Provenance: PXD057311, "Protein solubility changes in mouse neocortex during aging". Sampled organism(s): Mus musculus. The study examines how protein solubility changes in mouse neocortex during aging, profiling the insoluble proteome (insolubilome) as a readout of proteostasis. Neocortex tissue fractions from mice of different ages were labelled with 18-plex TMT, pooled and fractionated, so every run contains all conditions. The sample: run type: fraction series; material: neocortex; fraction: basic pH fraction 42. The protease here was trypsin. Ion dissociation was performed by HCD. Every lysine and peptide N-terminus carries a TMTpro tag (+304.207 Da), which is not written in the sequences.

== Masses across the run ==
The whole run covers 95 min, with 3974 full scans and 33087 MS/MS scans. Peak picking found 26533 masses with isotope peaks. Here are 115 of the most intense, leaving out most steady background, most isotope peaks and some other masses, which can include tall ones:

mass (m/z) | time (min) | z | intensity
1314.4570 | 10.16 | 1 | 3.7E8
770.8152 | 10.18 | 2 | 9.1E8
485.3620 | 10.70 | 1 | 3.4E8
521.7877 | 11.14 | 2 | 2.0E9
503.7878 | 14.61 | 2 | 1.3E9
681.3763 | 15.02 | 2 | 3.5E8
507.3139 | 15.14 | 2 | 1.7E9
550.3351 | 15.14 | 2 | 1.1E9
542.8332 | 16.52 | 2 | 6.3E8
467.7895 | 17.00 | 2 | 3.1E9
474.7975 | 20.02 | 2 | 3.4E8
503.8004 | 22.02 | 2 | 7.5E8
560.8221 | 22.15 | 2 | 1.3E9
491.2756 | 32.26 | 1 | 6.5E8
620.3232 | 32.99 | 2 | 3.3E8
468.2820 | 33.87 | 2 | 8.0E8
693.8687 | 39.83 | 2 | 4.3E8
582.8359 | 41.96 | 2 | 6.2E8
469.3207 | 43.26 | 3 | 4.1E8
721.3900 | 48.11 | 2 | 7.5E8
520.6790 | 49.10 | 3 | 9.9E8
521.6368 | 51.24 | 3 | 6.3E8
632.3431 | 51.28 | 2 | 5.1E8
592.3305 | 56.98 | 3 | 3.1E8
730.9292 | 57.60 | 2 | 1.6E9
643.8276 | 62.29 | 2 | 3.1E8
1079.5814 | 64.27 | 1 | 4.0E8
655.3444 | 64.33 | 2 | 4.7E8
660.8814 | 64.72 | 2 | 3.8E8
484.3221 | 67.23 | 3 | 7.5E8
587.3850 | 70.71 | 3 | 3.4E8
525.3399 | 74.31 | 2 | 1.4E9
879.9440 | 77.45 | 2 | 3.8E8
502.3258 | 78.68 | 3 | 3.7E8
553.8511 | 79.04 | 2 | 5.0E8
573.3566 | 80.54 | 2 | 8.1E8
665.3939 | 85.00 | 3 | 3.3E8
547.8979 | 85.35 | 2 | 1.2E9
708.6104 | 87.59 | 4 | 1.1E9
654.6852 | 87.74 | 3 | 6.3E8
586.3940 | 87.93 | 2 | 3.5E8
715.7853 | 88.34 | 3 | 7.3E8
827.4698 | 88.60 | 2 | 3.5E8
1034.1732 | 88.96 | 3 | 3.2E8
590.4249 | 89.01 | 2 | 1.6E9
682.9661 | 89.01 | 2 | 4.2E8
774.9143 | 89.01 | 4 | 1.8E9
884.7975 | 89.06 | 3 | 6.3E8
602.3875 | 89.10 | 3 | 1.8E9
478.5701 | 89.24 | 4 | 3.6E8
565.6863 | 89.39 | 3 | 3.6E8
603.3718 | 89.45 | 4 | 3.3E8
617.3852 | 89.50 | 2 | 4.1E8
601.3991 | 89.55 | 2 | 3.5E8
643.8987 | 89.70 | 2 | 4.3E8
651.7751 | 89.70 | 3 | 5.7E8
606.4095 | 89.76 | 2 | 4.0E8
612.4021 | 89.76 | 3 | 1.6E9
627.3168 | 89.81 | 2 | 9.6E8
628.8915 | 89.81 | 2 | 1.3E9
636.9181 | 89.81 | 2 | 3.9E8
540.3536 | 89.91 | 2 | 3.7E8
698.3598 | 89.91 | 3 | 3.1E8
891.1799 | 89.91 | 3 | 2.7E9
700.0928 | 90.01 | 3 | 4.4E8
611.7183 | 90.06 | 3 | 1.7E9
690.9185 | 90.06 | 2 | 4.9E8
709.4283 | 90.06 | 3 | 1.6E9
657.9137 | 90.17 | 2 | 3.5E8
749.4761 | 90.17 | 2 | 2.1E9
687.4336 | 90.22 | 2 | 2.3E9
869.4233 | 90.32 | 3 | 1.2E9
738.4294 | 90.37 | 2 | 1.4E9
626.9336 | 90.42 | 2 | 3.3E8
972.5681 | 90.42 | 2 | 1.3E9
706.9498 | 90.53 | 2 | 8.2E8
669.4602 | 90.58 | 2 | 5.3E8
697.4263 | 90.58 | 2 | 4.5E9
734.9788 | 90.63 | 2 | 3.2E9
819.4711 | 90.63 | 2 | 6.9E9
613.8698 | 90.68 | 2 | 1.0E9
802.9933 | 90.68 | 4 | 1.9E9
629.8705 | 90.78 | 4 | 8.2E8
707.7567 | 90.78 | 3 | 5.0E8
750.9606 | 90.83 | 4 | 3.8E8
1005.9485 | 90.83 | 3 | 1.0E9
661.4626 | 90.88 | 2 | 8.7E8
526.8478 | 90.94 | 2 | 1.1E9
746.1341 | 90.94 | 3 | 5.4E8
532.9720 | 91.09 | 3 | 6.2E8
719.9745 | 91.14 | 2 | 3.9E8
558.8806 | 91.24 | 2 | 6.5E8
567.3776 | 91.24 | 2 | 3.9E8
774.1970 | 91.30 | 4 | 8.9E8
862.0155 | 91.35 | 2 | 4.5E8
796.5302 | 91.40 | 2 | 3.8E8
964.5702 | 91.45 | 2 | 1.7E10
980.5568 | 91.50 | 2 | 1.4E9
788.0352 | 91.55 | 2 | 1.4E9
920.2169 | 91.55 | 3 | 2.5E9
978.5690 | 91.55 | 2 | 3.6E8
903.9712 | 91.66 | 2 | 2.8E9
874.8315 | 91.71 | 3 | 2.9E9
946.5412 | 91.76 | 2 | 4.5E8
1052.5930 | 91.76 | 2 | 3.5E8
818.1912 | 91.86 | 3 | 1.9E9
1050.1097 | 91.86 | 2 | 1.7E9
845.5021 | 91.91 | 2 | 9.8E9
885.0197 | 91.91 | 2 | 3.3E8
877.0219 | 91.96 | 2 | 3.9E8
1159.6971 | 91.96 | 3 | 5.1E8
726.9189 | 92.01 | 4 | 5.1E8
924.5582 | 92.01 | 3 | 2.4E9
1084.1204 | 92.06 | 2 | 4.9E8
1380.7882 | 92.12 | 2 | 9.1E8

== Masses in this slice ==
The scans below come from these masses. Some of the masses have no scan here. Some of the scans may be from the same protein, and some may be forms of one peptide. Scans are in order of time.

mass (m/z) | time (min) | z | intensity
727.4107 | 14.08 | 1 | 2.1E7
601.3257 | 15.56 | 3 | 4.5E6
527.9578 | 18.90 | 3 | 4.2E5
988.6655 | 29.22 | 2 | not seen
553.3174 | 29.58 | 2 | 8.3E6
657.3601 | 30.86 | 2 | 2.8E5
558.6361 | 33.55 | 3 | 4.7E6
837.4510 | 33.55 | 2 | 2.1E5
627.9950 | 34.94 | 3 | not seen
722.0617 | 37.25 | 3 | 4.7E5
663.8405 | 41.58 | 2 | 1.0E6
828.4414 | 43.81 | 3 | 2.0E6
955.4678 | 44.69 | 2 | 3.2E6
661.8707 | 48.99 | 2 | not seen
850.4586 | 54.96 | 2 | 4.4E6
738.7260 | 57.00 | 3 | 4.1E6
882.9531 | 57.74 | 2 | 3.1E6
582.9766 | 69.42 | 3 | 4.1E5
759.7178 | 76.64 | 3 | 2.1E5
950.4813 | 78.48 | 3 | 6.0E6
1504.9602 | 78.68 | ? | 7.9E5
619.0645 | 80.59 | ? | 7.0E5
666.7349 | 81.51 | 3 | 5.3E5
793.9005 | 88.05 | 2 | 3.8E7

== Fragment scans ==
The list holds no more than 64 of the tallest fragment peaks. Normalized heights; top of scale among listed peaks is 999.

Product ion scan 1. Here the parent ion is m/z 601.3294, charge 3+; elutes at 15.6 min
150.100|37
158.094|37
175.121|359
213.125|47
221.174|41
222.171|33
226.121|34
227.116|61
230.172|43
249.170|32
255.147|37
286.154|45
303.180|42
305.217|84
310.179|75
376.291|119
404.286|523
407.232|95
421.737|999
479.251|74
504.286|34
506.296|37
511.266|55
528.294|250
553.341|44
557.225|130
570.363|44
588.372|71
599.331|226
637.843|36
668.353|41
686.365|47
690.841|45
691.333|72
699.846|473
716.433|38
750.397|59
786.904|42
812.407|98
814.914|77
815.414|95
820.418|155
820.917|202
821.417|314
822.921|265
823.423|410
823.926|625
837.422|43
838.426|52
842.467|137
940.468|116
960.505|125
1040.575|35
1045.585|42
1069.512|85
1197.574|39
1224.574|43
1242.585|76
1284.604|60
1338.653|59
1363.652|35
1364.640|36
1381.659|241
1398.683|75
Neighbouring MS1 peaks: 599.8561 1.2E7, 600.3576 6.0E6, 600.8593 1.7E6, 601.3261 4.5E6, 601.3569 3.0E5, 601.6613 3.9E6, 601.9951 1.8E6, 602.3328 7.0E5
Proposed sequence: VPSQEDSRAPQQR, probability 99%
Explained peaks: y1-NH3 158.094 | y1 175.121 | internal-PQ 226.121 | y2-NH3 286.154 | y2 303.180 | intact tag 305.217 | a1 376.291 | b1 404.286 | y7 2+ 421.737 | y8 2+ 479.251 | y4-NH3 511.266 | y4 528.294 | internal-PSQED 557.225 | b3-H2O 570.363 | b3 588.372 | y5 599.331 | b9 2+ 637.843 | b10 2+ 686.365 | y12-H2O 2+ 690.841 | y12-NH3 2+ 691.333 | y12 2+ 699.846 | b4 716.433 | b11 2+ 750.397 | y7 842.467 | y8-NH3 940.468 | b6 960.505 | y9-NH3 1069.512 | y10-NH3 1197.574 | y11-NH3 1284.604 | y12-NH3 1381.659 | y12 1398.683

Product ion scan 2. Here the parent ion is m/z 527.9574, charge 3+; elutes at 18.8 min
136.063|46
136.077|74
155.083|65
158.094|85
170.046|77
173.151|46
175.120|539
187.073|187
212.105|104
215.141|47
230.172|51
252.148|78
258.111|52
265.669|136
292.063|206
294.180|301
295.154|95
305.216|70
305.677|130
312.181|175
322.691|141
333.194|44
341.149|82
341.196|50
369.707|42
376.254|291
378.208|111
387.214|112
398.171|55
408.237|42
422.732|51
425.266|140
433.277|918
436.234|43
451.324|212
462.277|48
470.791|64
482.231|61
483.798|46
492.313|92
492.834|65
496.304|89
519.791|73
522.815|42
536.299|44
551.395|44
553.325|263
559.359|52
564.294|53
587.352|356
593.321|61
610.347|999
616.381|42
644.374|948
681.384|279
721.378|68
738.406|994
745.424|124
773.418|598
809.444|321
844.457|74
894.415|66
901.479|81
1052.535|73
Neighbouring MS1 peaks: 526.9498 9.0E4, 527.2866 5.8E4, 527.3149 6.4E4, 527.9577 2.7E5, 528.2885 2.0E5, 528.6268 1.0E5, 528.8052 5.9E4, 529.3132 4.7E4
Proposed sequence: AGPGGEAGAGGALHR, probability 99%
Explained peaks: internal-GP 155.083 | y1-NH3 158.094 | y1 175.120 | internal-GE 187.073 | internal-GPG 212.105 | internal-GEA 258.111 | y2-NH3 295.154 | intact tag 305.216 | y6 2+ 305.677 | y2 312.181 | internal-PGGE 341.149 | y7 2+ 341.196 | y8 2+ 369.707 | b1 376.254 | y3-NH3 408.237 | y3 425.266 | b2 433.277 | y4 496.304 | y5-NH3 536.299 | y5 553.325 | a4 559.359 | b4 587.352 | y6-NH3 593.321 | y6 610.347 | a5 616.381 | b5 644.374 | y7 681.384 | y8-NH3 721.378 | y8 738.406 | a6 745.424 | b6 773.418 | y9 809.444 | b7 844.457 | b8 901.479 | y12 1052.535

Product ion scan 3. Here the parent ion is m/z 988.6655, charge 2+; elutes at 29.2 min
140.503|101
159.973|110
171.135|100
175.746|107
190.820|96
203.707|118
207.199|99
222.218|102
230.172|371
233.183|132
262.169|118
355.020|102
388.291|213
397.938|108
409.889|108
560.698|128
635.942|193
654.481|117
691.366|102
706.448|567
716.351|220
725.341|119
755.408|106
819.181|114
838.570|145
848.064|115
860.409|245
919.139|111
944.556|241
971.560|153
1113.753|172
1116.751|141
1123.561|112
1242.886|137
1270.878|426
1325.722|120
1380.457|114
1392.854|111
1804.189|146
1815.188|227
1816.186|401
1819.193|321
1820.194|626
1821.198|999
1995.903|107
Proposed sequence: TKKPGTK, probability 80%
Explained peaks: y4 706.448 | b2 838.570 | a3 1242.886 | b3 1270.878

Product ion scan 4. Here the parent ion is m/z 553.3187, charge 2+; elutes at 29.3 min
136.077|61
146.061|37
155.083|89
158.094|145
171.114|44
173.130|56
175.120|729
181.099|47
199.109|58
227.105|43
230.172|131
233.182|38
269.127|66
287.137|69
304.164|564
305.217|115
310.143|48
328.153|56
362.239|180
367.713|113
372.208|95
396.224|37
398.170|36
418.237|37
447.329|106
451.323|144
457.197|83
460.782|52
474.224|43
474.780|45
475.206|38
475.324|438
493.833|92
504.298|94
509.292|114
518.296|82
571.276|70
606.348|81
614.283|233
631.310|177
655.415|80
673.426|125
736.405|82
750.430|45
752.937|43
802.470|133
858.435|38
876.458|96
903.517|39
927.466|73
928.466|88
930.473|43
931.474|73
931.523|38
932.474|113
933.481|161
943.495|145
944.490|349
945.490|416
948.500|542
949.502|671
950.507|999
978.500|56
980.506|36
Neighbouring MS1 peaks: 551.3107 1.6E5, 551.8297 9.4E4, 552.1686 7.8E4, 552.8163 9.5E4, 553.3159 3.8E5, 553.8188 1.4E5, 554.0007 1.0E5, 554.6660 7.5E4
Proposed sequence: GLPTEER, probability 99%
Explained peaks: y1-NH3 158.094 | y1 175.120 | y2-NH3 287.137 | y2 304.164 | intact tag 305.217 | internal-PTE-H2O 310.143 | internal-PTE 328.153 | b1 362.239 | a2 447.329 | internal-PTEE 457.197 | b2 475.324 | y5-NH3 614.283 | y5 631.310 | b4-H2O 655.415 | b4 673.426 | b5 802.470

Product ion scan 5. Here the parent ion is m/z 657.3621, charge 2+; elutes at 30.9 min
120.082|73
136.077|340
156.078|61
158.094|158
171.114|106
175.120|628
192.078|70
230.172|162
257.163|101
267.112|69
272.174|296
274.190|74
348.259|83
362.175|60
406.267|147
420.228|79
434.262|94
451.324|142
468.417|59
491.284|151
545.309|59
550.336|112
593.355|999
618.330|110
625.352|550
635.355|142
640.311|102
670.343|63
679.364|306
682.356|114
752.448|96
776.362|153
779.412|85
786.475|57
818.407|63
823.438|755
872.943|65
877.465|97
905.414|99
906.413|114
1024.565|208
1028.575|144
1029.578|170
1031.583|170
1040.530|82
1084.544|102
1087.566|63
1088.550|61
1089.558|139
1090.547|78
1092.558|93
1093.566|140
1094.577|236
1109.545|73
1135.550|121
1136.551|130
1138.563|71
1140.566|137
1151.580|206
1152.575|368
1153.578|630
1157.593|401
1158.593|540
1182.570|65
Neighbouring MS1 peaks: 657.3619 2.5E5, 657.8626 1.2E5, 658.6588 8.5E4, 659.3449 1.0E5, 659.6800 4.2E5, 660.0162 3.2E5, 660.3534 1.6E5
Proposed sequence: ADTSPTYVR, probability 98%
Explained peaks: immonium Y 136.077 | y1-NH3 158.094 | y1 175.120 | y2-NH3 257.163 | y2 274.190 | a1 348.259 | internal-PTY 362.175 | y3-NH3 420.228 | b2 491.284 | y5-NH3 618.330 | y5 635.355 | b4 679.364 | y7 823.438 | b6 877.465 | b7 1040.530

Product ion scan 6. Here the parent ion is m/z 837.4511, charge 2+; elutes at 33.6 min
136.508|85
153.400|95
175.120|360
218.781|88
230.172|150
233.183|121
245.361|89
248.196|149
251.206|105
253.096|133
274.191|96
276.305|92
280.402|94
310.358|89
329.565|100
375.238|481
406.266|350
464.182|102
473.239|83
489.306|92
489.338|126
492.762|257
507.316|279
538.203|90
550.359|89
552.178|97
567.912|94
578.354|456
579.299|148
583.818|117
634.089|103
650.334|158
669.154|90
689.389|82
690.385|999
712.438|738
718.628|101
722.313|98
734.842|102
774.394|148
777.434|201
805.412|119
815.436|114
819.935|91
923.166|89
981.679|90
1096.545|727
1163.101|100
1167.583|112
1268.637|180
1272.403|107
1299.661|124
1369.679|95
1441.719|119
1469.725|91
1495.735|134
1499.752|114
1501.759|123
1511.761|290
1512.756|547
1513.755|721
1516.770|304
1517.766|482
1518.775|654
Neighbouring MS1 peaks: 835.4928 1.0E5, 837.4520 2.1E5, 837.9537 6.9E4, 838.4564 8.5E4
Proposed sequence: TTAPGHDLSDTVR, probability 99%
Explained peaks: y1 175.120 | y2 274.191 | y3 375.238 | b1 406.266 | y4-NH3 473.239 | b2-H2O 489.306 | b7 2+ 492.762 | b2 507.316 | a3 550.359 | b3 578.354 | b9-H2O 2+ 583.818 | b10 2+ 650.334 | y6 690.385 | y7 805.412 | y10 1096.545 | y11 1167.583 | y12 1268.637 | b10 1299.661

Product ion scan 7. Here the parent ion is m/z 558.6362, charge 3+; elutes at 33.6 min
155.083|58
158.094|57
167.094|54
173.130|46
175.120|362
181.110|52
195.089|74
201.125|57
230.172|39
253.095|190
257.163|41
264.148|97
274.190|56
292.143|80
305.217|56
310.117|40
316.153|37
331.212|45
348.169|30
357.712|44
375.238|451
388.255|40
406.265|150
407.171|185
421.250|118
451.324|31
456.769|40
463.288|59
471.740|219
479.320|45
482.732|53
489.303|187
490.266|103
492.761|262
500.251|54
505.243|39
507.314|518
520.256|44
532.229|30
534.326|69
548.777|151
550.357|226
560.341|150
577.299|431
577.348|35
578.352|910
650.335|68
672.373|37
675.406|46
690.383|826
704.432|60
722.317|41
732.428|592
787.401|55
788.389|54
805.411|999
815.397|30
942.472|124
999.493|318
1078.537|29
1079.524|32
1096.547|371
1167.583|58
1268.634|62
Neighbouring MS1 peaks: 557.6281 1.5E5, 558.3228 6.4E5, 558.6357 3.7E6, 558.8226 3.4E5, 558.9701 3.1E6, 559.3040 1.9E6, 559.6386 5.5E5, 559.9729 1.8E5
Same neutral mass as scan 6, at another charge and at about the same time. Recurring here: scan 6's y1, y2, y3, y6, y7, y10, y11 and y12.
Proposed sequence: TTAPGHDLSDTVR, probability 99%
Explained peaks: internal-PG 155.083 | y1-NH3 158.094 | internal-GH-CO 167.094 | internal-LS-CO 173.130 | y1 175.120 | internal-GH 195.089 | internal-LS 201.125 | internal-HD 253.095 | y2-NH3 257.163 | y2 274.190 | internal-PGH 292.143 | intact tag 305.217 | internal-GHD 310.117 | internal-DLS 316.153 | y3 375.238 | b1 406.265 | internal-PGHD 407.171 | y8 2+ 471.740 | a2 479.320 | b2-H2O 489.303 | y4 490.266 | b7 2+ 492.761 | y9 2+ 500.251 | b2 507.314 | internal-PGHDL 520.256 | y10 2+ 548.777 | a3 550.357 | b3-H2O 560.341 | y5 577.299 | b3 578.352 | b10 2+ 650.335 | y6-H2O 672.373 | b4 675.406 | y6 690.383 | a5 704.432 | b5 732.428 | y7-H2O 787.401 | y7-NH3 788.389 | y7 805.411 | y8 942.472 | y9 999.493 | y10-H2O 1078.537 | y10-NH3 1079.524 | y10 1096.547 | y11 1167.583 | y12 1268.634

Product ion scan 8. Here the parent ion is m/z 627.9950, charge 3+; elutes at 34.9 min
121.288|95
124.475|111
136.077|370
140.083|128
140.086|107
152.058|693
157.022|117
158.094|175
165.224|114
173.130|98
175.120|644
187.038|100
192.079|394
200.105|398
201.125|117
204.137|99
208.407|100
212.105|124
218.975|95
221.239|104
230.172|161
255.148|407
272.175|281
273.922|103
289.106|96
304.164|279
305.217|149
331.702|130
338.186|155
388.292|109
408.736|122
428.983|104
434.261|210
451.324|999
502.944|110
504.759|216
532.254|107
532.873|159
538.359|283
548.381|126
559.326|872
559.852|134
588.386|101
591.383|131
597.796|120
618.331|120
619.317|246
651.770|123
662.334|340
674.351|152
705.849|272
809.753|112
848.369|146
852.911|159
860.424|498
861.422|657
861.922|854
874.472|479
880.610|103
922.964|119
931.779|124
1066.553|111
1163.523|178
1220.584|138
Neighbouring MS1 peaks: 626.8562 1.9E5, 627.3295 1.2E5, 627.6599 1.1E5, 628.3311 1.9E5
Proposed sequence: SNRGSSDSLDSLSPR, probability 99%
Explained peaks: y1-NH3 158.094 | y1 175.120 | y2-NH3 255.148 | y2 272.175 | intact tag 305.217 | b3 2+ 331.702 | b7 2+ 504.759 | y5 559.326 | b10 2+ 662.334 | y6 674.351 | b11 2+ 705.849 | y8 874.472 | y12 1220.584

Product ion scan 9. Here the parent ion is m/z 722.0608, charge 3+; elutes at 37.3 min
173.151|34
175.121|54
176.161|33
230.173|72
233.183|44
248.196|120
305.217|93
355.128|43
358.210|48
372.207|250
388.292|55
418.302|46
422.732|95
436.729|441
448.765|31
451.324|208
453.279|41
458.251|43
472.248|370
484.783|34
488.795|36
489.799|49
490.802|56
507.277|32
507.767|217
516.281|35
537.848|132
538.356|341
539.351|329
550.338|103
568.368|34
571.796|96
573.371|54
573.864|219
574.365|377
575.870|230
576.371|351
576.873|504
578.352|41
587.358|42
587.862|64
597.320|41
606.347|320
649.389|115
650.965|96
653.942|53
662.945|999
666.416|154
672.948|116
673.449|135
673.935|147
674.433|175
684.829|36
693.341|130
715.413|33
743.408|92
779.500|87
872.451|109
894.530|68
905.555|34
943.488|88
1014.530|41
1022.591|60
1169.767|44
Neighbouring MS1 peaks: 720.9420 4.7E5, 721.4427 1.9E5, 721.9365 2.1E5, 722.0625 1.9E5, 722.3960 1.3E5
Proposed sequence: TAEHEAAQQDLQSK, probability 99%
Explained peaks: intact tag 305.217 | b4 2+ 372.207 | b5 2+ 436.729 | y1 451.324 | b6 2+ 472.248 | b7 2+ 507.767 | y2 538.356 | b8 2+ 571.796 | a3 578.352 | b3 606.347 | y3-NH3 649.389 | y3 666.416 | b10-NH3 2+ 684.829 | b10 2+ 693.341 | a4 715.413 | b4 743.408 | y4 779.500 | b5 872.451 | y5 894.530 | b6 943.488 | b7 1014.530 | y6 1022.591

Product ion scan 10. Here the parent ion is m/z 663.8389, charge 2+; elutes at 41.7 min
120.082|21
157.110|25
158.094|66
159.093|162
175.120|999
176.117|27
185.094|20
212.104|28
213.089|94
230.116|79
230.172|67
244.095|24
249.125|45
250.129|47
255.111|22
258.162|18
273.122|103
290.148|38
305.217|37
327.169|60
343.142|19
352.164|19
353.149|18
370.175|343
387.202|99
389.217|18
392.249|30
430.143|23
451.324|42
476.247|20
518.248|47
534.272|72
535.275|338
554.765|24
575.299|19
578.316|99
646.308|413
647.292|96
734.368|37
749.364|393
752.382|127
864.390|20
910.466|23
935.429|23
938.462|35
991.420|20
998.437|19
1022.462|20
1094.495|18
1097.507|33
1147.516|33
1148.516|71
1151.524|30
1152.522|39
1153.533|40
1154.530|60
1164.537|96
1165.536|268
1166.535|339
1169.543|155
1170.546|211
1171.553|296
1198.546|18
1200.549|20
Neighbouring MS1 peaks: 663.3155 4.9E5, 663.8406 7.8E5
Proposed sequence: SADSSWVDR, probability 99%
Explained peaks: y1-H2O 157.110 | y1-NH3 158.094 | immonium W 159.093 | y1 175.120 | y2-NH3 273.122 | y2 290.148 | intact tag 305.217 | y3 389.217 | b1 392.249 | y4 575.299 | b3 578.316 | b5-H2O 734.368 | y6 749.364 | b5 752.382 | y7 864.390 | a6 910.466 | y8 935.429 | b6 938.462

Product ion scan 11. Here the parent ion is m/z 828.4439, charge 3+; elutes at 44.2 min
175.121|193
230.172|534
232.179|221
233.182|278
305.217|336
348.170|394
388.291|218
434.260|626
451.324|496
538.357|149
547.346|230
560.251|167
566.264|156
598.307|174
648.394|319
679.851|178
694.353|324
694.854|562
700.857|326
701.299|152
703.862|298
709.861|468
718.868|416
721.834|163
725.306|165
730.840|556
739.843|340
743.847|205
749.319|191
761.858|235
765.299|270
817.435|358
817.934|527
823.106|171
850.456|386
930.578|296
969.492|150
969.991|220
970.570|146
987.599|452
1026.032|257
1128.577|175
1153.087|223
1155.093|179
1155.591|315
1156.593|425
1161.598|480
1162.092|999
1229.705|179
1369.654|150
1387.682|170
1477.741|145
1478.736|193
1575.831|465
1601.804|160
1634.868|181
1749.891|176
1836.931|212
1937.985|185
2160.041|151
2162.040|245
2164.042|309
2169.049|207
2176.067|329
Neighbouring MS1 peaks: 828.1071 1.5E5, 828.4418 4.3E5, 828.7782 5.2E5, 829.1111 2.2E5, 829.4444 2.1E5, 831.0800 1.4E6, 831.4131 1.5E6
Proposed sequence: ELTSDSSTENQGPPREK, probability 99%
Explained peaks: intact tag 305.217 | b1 434.260 | y1 451.324 | b2 547.346 | b3 648.394 | y12 2+ 817.435 | y12 2+ isotope 817.934 | b5 850.456 | y5 930.578 | y6-NH3 970.570 | y6 987.599 | y8 1229.705

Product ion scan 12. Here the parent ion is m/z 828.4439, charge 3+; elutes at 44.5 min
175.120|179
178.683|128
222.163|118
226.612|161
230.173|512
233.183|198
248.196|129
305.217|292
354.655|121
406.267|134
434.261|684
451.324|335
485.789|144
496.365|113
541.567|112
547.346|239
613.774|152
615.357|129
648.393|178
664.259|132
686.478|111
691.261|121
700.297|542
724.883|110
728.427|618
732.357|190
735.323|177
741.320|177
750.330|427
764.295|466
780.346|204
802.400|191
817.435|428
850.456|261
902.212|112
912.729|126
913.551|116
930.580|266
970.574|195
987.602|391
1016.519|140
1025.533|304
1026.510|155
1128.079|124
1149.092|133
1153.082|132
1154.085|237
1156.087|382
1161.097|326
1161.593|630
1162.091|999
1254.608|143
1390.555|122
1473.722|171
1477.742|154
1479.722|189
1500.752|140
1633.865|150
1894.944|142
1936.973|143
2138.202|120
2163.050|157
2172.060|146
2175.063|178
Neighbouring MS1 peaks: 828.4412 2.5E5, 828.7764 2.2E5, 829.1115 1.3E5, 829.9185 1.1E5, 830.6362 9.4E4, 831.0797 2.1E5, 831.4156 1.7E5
Same precursor as scan 11 and at about the same time. Recurring here: scan 11's b1, b2, b3, b5, y1, y5, y6 and y12 2+.
Proposed sequence: ELTSDSSTENQGPPREK, probability 99%
Explained peaks: intact tag 305.217 | a1 406.267 | b1 434.261 | y1 451.324 | y6-NH3 2+ 485.789 | b2 547.346 | y8 2+ 615.357 | b3 648.393 | y12 2+ 817.435 | b5 850.456 | y5-NH3 913.551 | y5 930.580 | y6-NH3 970.574 | y6 987.602 | y16-H2O 2+ 1016.519 | y16 2+ 1025.533 | b9 1254.608 | y12 1633.865 | y15 1936.973

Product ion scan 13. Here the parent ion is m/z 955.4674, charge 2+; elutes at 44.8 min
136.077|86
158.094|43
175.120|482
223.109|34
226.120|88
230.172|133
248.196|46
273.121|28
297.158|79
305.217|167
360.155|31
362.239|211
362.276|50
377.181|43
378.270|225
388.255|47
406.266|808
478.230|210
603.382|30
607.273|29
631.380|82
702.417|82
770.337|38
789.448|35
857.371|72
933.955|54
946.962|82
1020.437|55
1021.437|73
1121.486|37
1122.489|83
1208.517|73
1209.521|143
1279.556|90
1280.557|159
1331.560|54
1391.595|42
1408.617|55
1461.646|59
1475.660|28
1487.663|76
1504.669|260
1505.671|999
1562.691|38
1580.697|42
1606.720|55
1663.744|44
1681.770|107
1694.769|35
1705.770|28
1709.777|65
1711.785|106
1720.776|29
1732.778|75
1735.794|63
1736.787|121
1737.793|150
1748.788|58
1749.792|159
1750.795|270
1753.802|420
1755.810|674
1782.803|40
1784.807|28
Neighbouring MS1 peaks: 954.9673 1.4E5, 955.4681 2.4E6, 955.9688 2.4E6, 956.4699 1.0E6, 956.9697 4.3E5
Proposed sequence: TPQASTYSYETSDR, probability 99%
Explained peaks: immonium Y 136.077 | y1-NH3 158.094 | y1 175.120 | y2-NH3 273.121 | internal-PQA 297.158 | intact tag 305.217 | y3-NH3 360.155 | y3 377.181 | a1 378.270 | b1 406.266 | y4 478.230 | a3 603.382 | y5 607.273 | b3 631.380 | b4 702.417 | y6 770.337 | b5 789.448 | y7 857.371 | parent-NH3 2+ 946.962 | y8 1020.437 | y9 1121.486 | y10 1208.517 | y11 1279.556 | y13 1504.669

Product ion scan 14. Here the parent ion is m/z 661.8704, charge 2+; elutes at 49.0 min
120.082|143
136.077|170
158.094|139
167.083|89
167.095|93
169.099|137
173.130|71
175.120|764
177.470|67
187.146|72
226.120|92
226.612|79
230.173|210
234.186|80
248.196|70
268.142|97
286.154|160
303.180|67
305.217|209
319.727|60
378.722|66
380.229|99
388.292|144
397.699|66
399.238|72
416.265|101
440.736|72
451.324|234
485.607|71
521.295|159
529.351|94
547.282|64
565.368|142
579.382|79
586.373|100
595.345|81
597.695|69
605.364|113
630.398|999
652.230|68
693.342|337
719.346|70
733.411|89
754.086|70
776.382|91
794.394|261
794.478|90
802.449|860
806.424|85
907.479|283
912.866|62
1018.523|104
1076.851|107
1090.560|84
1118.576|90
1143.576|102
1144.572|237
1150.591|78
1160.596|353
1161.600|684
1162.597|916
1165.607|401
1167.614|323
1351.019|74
Proposed sequence: TDGDTLLQR, probability 99%
Explained peaks: y1-NH3 158.094 | y1 175.120 | y2-NH3 286.154 | y2 303.180 | intact tag 305.217 | y3-NH3 399.238 | y3 416.265 | b2 521.295 | y4 529.351 | y5 630.398 | b4 693.342 | b5-H2O 776.382 | b5 794.394 | y7 802.449 | b6 907.479

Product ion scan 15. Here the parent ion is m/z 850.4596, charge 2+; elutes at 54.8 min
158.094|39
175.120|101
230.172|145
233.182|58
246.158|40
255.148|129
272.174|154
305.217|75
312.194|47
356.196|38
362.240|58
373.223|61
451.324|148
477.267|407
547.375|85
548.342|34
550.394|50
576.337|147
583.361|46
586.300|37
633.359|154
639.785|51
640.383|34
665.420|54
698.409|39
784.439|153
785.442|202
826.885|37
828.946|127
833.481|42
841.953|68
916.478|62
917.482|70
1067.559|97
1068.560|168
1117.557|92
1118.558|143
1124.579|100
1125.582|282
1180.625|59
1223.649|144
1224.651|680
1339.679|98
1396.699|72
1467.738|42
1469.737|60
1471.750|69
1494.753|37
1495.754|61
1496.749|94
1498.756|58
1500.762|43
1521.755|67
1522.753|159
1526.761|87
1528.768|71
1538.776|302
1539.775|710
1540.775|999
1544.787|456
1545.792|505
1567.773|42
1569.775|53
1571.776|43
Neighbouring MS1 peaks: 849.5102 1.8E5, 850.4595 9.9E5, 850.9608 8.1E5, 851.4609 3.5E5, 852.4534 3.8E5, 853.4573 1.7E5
Proposed sequence: GDVGPGESGGPLTPR, probability 99%
Explained peaks: y1-NH3 158.094 | y1 175.120 | y2-NH3 255.148 | y2 272.174 | intact tag 305.217 | internal-PLT 312.194 | y3-NH3 356.196 | b1 362.240 | y3 373.223 | b2 477.267 | a3 548.342 | b3 576.337 | y5 583.361 | b4 633.359 | y6 640.383 | y8 784.439 | b7 916.478 | b7 isotope 917.482 | y11 1067.559 | b10 1117.557 | y12 1124.579 | y13 1223.649

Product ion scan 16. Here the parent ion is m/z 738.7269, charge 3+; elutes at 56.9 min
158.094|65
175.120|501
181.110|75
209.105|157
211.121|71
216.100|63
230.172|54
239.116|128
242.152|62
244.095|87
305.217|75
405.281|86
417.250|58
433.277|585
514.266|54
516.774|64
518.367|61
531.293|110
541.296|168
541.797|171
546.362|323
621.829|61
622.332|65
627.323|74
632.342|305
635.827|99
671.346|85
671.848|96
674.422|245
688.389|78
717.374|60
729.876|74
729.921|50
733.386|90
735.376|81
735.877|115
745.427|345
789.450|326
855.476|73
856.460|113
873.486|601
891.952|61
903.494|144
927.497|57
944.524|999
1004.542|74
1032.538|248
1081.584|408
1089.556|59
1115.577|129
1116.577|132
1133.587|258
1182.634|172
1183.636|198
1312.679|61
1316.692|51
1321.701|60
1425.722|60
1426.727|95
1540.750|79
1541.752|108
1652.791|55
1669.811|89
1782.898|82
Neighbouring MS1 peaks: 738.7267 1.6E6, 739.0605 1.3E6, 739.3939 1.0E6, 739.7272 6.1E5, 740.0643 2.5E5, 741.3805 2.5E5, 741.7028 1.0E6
Proposed sequence: QLQDNETHAQLTNLER, probability 99%
Explained peaks: y1-NH3 158.094 | y1 175.120 | internal-HA-CO 181.110 | internal-HA 209.105 | internal-TH-CO 211.121 | internal-TN 216.100 | internal-TH 239.116 | internal-LQ 242.152 | internal-QD 244.095 | intact tag 305.217 | a1 405.281 | y3 417.250 | b1 433.277 | y4-NH3 514.266 | a2 518.367 | y4 531.293 | y9 2+ 541.296 | y9 2+ isotope 541.797 | b2 546.362 | y5 632.342 | b8 2+ 635.827 | b9 2+ 671.346 | b9 2+ isotope 671.848 | b3 674.422 | b10 2+ 735.376 | b10 2+ isotope 735.877 | y6 745.427 | b4 789.450 | y7-H2O 855.476 | y7-NH3 856.460 | y7 873.486 | b5 903.494 | y8-NH3 927.497 | y8 944.524 | a6 1004.542 | b6 1032.538 | y9 1081.584 | b7-H2O 1115.577 | b7-H2O isotope 1116.577 | b7 1133.587 | y10 1182.634 | y10 isotope 1183.636 | y12 1425.722 | y12 isotope 1426.727 | y13 1540.750 | y13 isotope 1541.752

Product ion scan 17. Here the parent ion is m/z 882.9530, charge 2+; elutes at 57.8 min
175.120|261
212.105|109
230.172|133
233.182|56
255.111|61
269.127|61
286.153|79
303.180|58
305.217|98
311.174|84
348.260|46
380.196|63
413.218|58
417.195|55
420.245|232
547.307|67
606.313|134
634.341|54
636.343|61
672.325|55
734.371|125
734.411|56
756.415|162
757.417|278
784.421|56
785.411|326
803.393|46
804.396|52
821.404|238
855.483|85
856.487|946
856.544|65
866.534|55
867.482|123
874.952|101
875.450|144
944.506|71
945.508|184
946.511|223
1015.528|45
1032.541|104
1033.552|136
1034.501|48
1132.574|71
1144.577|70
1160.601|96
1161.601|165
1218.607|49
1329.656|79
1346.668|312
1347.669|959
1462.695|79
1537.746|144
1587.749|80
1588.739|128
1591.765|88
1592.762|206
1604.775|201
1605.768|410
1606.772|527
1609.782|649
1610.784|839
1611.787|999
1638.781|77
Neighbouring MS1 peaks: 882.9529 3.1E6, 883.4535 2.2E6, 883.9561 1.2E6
Proposed sequence: DGEQSPNVSLMQR, probability 90%
Explained peaks: y1 175.120 | y2-NH3 286.153 | y2 303.180 | intact tag 305.217 | y3-NH3 417.195 | b1 420.245 | y4 547.307 | b3 606.313 | y5 634.341 | b4 734.371 | b5-H2O 803.393 | b5 821.404 | y8 944.506 | b9 1218.607

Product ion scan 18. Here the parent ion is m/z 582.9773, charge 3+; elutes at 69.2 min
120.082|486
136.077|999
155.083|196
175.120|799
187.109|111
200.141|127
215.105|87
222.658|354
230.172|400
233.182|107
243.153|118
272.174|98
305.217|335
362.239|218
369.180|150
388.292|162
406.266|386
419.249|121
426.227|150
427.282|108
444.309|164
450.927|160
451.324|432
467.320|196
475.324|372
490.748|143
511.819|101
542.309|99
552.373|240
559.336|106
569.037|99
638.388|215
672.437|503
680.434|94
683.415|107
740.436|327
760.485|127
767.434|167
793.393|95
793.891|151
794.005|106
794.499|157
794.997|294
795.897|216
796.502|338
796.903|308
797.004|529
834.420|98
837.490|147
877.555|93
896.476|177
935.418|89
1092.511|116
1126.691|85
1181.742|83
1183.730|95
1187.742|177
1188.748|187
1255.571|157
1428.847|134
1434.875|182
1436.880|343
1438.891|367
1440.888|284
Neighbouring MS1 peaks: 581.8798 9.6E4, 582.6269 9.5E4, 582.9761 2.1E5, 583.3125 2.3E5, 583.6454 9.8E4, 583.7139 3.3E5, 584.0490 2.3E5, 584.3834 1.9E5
Proposed sequence: GIYEEYEDIRR, probability 99%
Explained peaks: immonium Y 136.077 | y1 175.120 | y3 2+ 222.658 | intact tag 305.217 | b1 362.239 | y6 2+ 426.227 | y3-NH3 427.282 | y3 444.309 | b2 475.324 | y7 2+ 490.748 | y4-NH3 542.309 | y4 559.336 | b3 638.388 | b4 767.434 | y6-NH3 834.420 | b5 896.476 | y8-NH3 1092.511 | y9-NH3 1255.571

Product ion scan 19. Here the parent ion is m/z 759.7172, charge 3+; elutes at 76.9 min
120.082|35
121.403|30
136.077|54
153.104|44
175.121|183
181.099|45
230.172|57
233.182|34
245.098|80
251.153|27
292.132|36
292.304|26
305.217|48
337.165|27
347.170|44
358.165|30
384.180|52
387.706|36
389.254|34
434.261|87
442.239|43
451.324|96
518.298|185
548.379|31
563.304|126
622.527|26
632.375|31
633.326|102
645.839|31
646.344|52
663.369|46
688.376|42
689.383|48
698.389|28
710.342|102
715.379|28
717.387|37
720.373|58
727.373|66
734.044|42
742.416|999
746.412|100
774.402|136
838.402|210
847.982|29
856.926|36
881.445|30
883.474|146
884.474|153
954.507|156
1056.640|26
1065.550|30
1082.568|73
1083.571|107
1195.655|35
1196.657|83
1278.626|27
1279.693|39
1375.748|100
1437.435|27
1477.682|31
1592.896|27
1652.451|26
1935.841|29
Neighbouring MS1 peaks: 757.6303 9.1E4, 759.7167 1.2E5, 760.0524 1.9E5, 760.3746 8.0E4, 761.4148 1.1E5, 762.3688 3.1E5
Proposed sequence: EEM[+15.9949]QPM[+15.9949]LQAHLDELTR, probability 99%
Explained peaks: y1 175.121 | intact tag 305.217 | internal-QAH 337.165 | internal-LDE 358.165 | y3 389.254 | b1 434.261 | y7 2+ 442.239 | y4 518.298 | b2 563.304 | y5 633.326 | b3-CH4SO 646.344 | y12-CH4SO 2+ 688.376 | b3 710.342 | y12 2+ 720.373 | y6 746.412 | b4-CH4SO 774.402 | b4 838.402 | y7 883.474 | y7 isotope 884.474 | y8 954.507 | y9-NH3 1065.550 | y9 1082.568 | y10 1195.655 | y12-CH4SO 1375.748

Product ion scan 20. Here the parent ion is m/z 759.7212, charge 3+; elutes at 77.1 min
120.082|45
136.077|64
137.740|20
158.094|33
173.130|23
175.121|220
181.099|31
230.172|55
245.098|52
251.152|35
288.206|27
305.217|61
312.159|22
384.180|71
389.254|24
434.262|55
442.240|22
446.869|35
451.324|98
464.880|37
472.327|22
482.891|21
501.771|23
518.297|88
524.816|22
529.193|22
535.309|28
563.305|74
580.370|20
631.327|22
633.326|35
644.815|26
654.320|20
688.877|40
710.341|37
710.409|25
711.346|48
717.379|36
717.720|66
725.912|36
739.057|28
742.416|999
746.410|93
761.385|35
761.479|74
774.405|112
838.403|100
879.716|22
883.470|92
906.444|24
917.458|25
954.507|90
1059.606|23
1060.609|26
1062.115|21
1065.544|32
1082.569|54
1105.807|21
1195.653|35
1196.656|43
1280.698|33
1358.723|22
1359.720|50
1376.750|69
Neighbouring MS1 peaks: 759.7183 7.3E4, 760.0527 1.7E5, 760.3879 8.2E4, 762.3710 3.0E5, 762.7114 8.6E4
The same precursor as scan 19 and at about the same time. Recurring here: scan 19's y4, y5, y6, y7, y7 2+, y8, y9 and y10.
Proposed sequence: EEM[+15.9949]QPM[+15.9949]LQAHLDELTR, probability 99%
Explained peaks: y1-NH3 158.094 | y1 175.121 | intact tag 305.217 | y3 389.254 | b1 434.262 | y7 2+ 442.240 | y4 518.297 | a2 535.309 | b2 563.305 | y5 633.326 | b3 710.341 | y6 746.410 | b4-CH4SO 774.405 | b4 838.403 | y7 883.470 | y8 954.507 | y9-NH3 1065.544 | y9 1082.569 | y10 1195.653 | y10 isotope 1196.656

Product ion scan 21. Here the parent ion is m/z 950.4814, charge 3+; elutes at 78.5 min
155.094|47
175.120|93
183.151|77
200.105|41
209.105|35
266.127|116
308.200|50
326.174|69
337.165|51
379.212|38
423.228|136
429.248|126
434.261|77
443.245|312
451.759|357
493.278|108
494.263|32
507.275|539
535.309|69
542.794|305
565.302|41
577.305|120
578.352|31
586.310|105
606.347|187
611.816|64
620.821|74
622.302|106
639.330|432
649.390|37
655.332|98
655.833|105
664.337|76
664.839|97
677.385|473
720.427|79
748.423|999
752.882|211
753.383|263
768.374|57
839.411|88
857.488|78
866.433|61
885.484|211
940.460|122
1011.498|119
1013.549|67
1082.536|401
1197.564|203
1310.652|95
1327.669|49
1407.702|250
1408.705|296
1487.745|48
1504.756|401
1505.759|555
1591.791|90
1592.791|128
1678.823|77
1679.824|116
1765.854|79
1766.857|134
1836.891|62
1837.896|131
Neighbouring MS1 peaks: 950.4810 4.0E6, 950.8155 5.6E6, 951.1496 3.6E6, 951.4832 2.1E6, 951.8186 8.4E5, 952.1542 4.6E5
Proposed sequence: ETAAAHQASSSPPIDAATAEPYGFR, probability 99%
Explained peaks: y1 175.120 | internal-QA 200.105 | internal-AH 209.105 | internal-HQ 266.127 | internal-PPI 308.200 | internal-PID 326.174 | internal-AHQ 337.165 | y3 379.212 | internal-PPID 423.228 | b1 434.261 | b6 2+ 443.245 | internal-PPIDA 494.263 | b7 2+ 507.275 | b2 535.309 | b8 2+ 542.794 | internal-PPIDAA 565.302 | b9-H2O 2+ 577.305 | a3 578.352 | b9 2+ 586.310 | b3 606.347 | b10-H2O 2+ 620.821 | y5-NH3 622.302 | y5 639.330 | a4 649.390 | y12 2+ 655.833 | b11-H2O 2+ 664.337 | b11-H2O 2+ isotope 664.839 | b4 677.385 | a5 720.427 | b5 748.423 | y14 2+ 752.882 | y14 2+ isotope 753.383 | y6 768.374 | y7 839.411 | a6 857.488 | b6 885.484 | y8 940.460 | y9 1011.498 | b7 1013.549 | y10 1082.536 | y11 1197.564 | y12 1310.652 | b11-H2O 1327.669 | y13 1407.702 | y13 isotope 1408.705 | y14 1504.756 | y14 isotope 1505.759 | y15 1591.791 | y15 isotope 1592.791 | y16 1678.823 | y16 isotope 1679.824 | y17 1765.854 | y17 isotope 1766.857 | y18 1836.891 | y18 isotope 1837.896

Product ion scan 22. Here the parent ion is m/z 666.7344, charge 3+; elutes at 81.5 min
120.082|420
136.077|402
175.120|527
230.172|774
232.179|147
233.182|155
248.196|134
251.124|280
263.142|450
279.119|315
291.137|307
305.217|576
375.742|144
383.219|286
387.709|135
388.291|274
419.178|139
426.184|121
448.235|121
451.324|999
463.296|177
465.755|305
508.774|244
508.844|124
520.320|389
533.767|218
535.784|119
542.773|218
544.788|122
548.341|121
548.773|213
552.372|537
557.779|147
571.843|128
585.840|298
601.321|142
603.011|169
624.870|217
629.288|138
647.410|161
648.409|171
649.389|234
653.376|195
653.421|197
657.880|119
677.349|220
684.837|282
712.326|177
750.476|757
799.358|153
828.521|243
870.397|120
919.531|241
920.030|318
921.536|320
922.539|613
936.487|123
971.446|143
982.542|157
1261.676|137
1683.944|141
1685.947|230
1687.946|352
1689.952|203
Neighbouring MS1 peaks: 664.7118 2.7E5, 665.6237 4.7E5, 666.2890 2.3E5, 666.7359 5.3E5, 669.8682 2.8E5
Proposed sequence: KGMNMYLTK, probability 99%
Explained peaks: immonium Y 136.077 | intact tag 305.217 | y1 451.324 | b3 2+ 463.296 | b4 2+ 520.320 | y2 552.372 | b5 2+ 585.840 | y4 828.521 | y8 1261.676

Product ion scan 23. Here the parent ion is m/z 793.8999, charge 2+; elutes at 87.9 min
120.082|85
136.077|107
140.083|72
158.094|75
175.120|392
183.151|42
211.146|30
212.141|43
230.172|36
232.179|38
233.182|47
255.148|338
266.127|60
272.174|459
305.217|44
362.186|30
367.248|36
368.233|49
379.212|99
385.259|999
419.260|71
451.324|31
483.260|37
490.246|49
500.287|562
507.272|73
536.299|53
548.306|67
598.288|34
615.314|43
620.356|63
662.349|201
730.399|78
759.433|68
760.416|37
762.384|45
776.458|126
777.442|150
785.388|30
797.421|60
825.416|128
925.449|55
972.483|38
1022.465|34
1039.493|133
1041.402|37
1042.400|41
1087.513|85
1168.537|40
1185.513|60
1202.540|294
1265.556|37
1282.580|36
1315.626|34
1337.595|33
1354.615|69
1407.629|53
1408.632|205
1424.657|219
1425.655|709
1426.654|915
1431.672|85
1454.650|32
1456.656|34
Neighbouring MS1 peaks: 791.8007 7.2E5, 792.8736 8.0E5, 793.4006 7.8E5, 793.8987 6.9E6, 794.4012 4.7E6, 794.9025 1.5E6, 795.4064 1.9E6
Proposed sequence: NENYFDDIPR, probability 99%
Explained peaks: immonium F 120.082 | immonium Y 136.077 | y1-NH3 158.094 | y1 175.120 | internal-IP-CO 183.151 | internal-IP 211.146 | y2-NH3 255.148 | y2 272.174 | intact tag 305.217 | y3-H2O 367.248 | y3-NH3 368.233 | y3 385.259 | b1 419.260 | y4-NH3 483.260 | y4 500.287 | b2 548.306 | y5-NH3 598.288 | y5 615.314 | b3 662.349 | y6 762.384 | parent-NH3 2+ 785.388 | a4 797.421 | b4 825.416 | y7 925.449 | b5 972.483 | y8-NH3 1022.465 | y8 1039.493 | b6 1087.513 | y9 1168.537 | b7-NH3 1185.513 | b7 1202.540 | b8 1315.626

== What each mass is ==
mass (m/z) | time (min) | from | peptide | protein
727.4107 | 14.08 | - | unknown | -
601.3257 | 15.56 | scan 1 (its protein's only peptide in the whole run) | VPSQEDSRAPQQR | Ccdc22 (rests on one peptide)
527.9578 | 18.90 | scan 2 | AGPGGEAGAGGALHR | Znf219
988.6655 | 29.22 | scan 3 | TKKPGTK (uncertain) | Map1b, if the peptide is right
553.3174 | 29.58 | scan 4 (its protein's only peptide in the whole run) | GLPTEER | Pdzd8 (rests on one peptide)
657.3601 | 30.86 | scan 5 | ADTSPTYVR | Znf219
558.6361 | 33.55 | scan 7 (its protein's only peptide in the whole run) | TTAPGHDLSDTVR | Lrch1 (rests on one peptide)
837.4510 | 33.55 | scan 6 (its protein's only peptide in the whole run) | TTAPGHDLSDTVR | Lrch1 (rests on one peptide)
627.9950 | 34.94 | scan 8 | SNRGSSDSLDSLSPR | Ppp1r9a
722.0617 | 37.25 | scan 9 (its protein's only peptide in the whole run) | TAEHEAAQQDLQSK | Ktn1 (rests on one peptide)
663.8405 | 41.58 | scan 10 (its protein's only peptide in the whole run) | SADSSWVDR | Tmem144 (rests on one peptide)
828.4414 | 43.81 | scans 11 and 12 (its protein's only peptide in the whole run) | ELTSDSSTENQGPPREK | Cttnbp2nl (rests on one peptide)
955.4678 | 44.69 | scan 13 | TPQASTYSYETSDR | Map1b
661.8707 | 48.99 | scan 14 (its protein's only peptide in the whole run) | TDGDTLLQR | Slc6a9 (rests on one peptide)
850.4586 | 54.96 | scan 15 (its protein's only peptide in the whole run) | GDVGPGESGGPLTPR | Erf (rests on one peptide)
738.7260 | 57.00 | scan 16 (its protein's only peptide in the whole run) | QLQDNETHAQLTNLER | Ift74 (rests on one peptide)
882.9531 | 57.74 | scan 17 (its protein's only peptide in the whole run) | DGEQSPNVSLMQR | Dcaf6 (rests on one peptide)
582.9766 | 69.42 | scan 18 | GIYEEYEDIRR | Ptpn9
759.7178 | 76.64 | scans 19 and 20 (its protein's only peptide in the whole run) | EEM[+15.9949]QPM[+15.9949]LQAHLDELTR | Robo2 (rests on one peptide)
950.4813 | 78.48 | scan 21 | ETAAAHQASSSPPIDAATAEPYGFR | Map1b
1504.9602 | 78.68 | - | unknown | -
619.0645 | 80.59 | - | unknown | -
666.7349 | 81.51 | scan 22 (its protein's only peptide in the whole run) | KGMNMYLTK | Npepps (rests on one peptide)
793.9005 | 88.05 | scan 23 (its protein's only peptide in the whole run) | NENYFDDIPR | Anks1b (rests on one peptide)

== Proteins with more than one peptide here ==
- Scans 2 and 5: 2 peptides of Zinc finger protein 219 (Znf219, Q6IQX8). These scans cover residues 637-651 and 685-693 of its 726 residues.
- Scans 13 and 21: 2 peptides of Microtubule-associated protein 1B (Map1b, P14873). These scans cover residues 1805-1829 and 2047-2060 of its 2464 residues. Scan 3 may belong here too.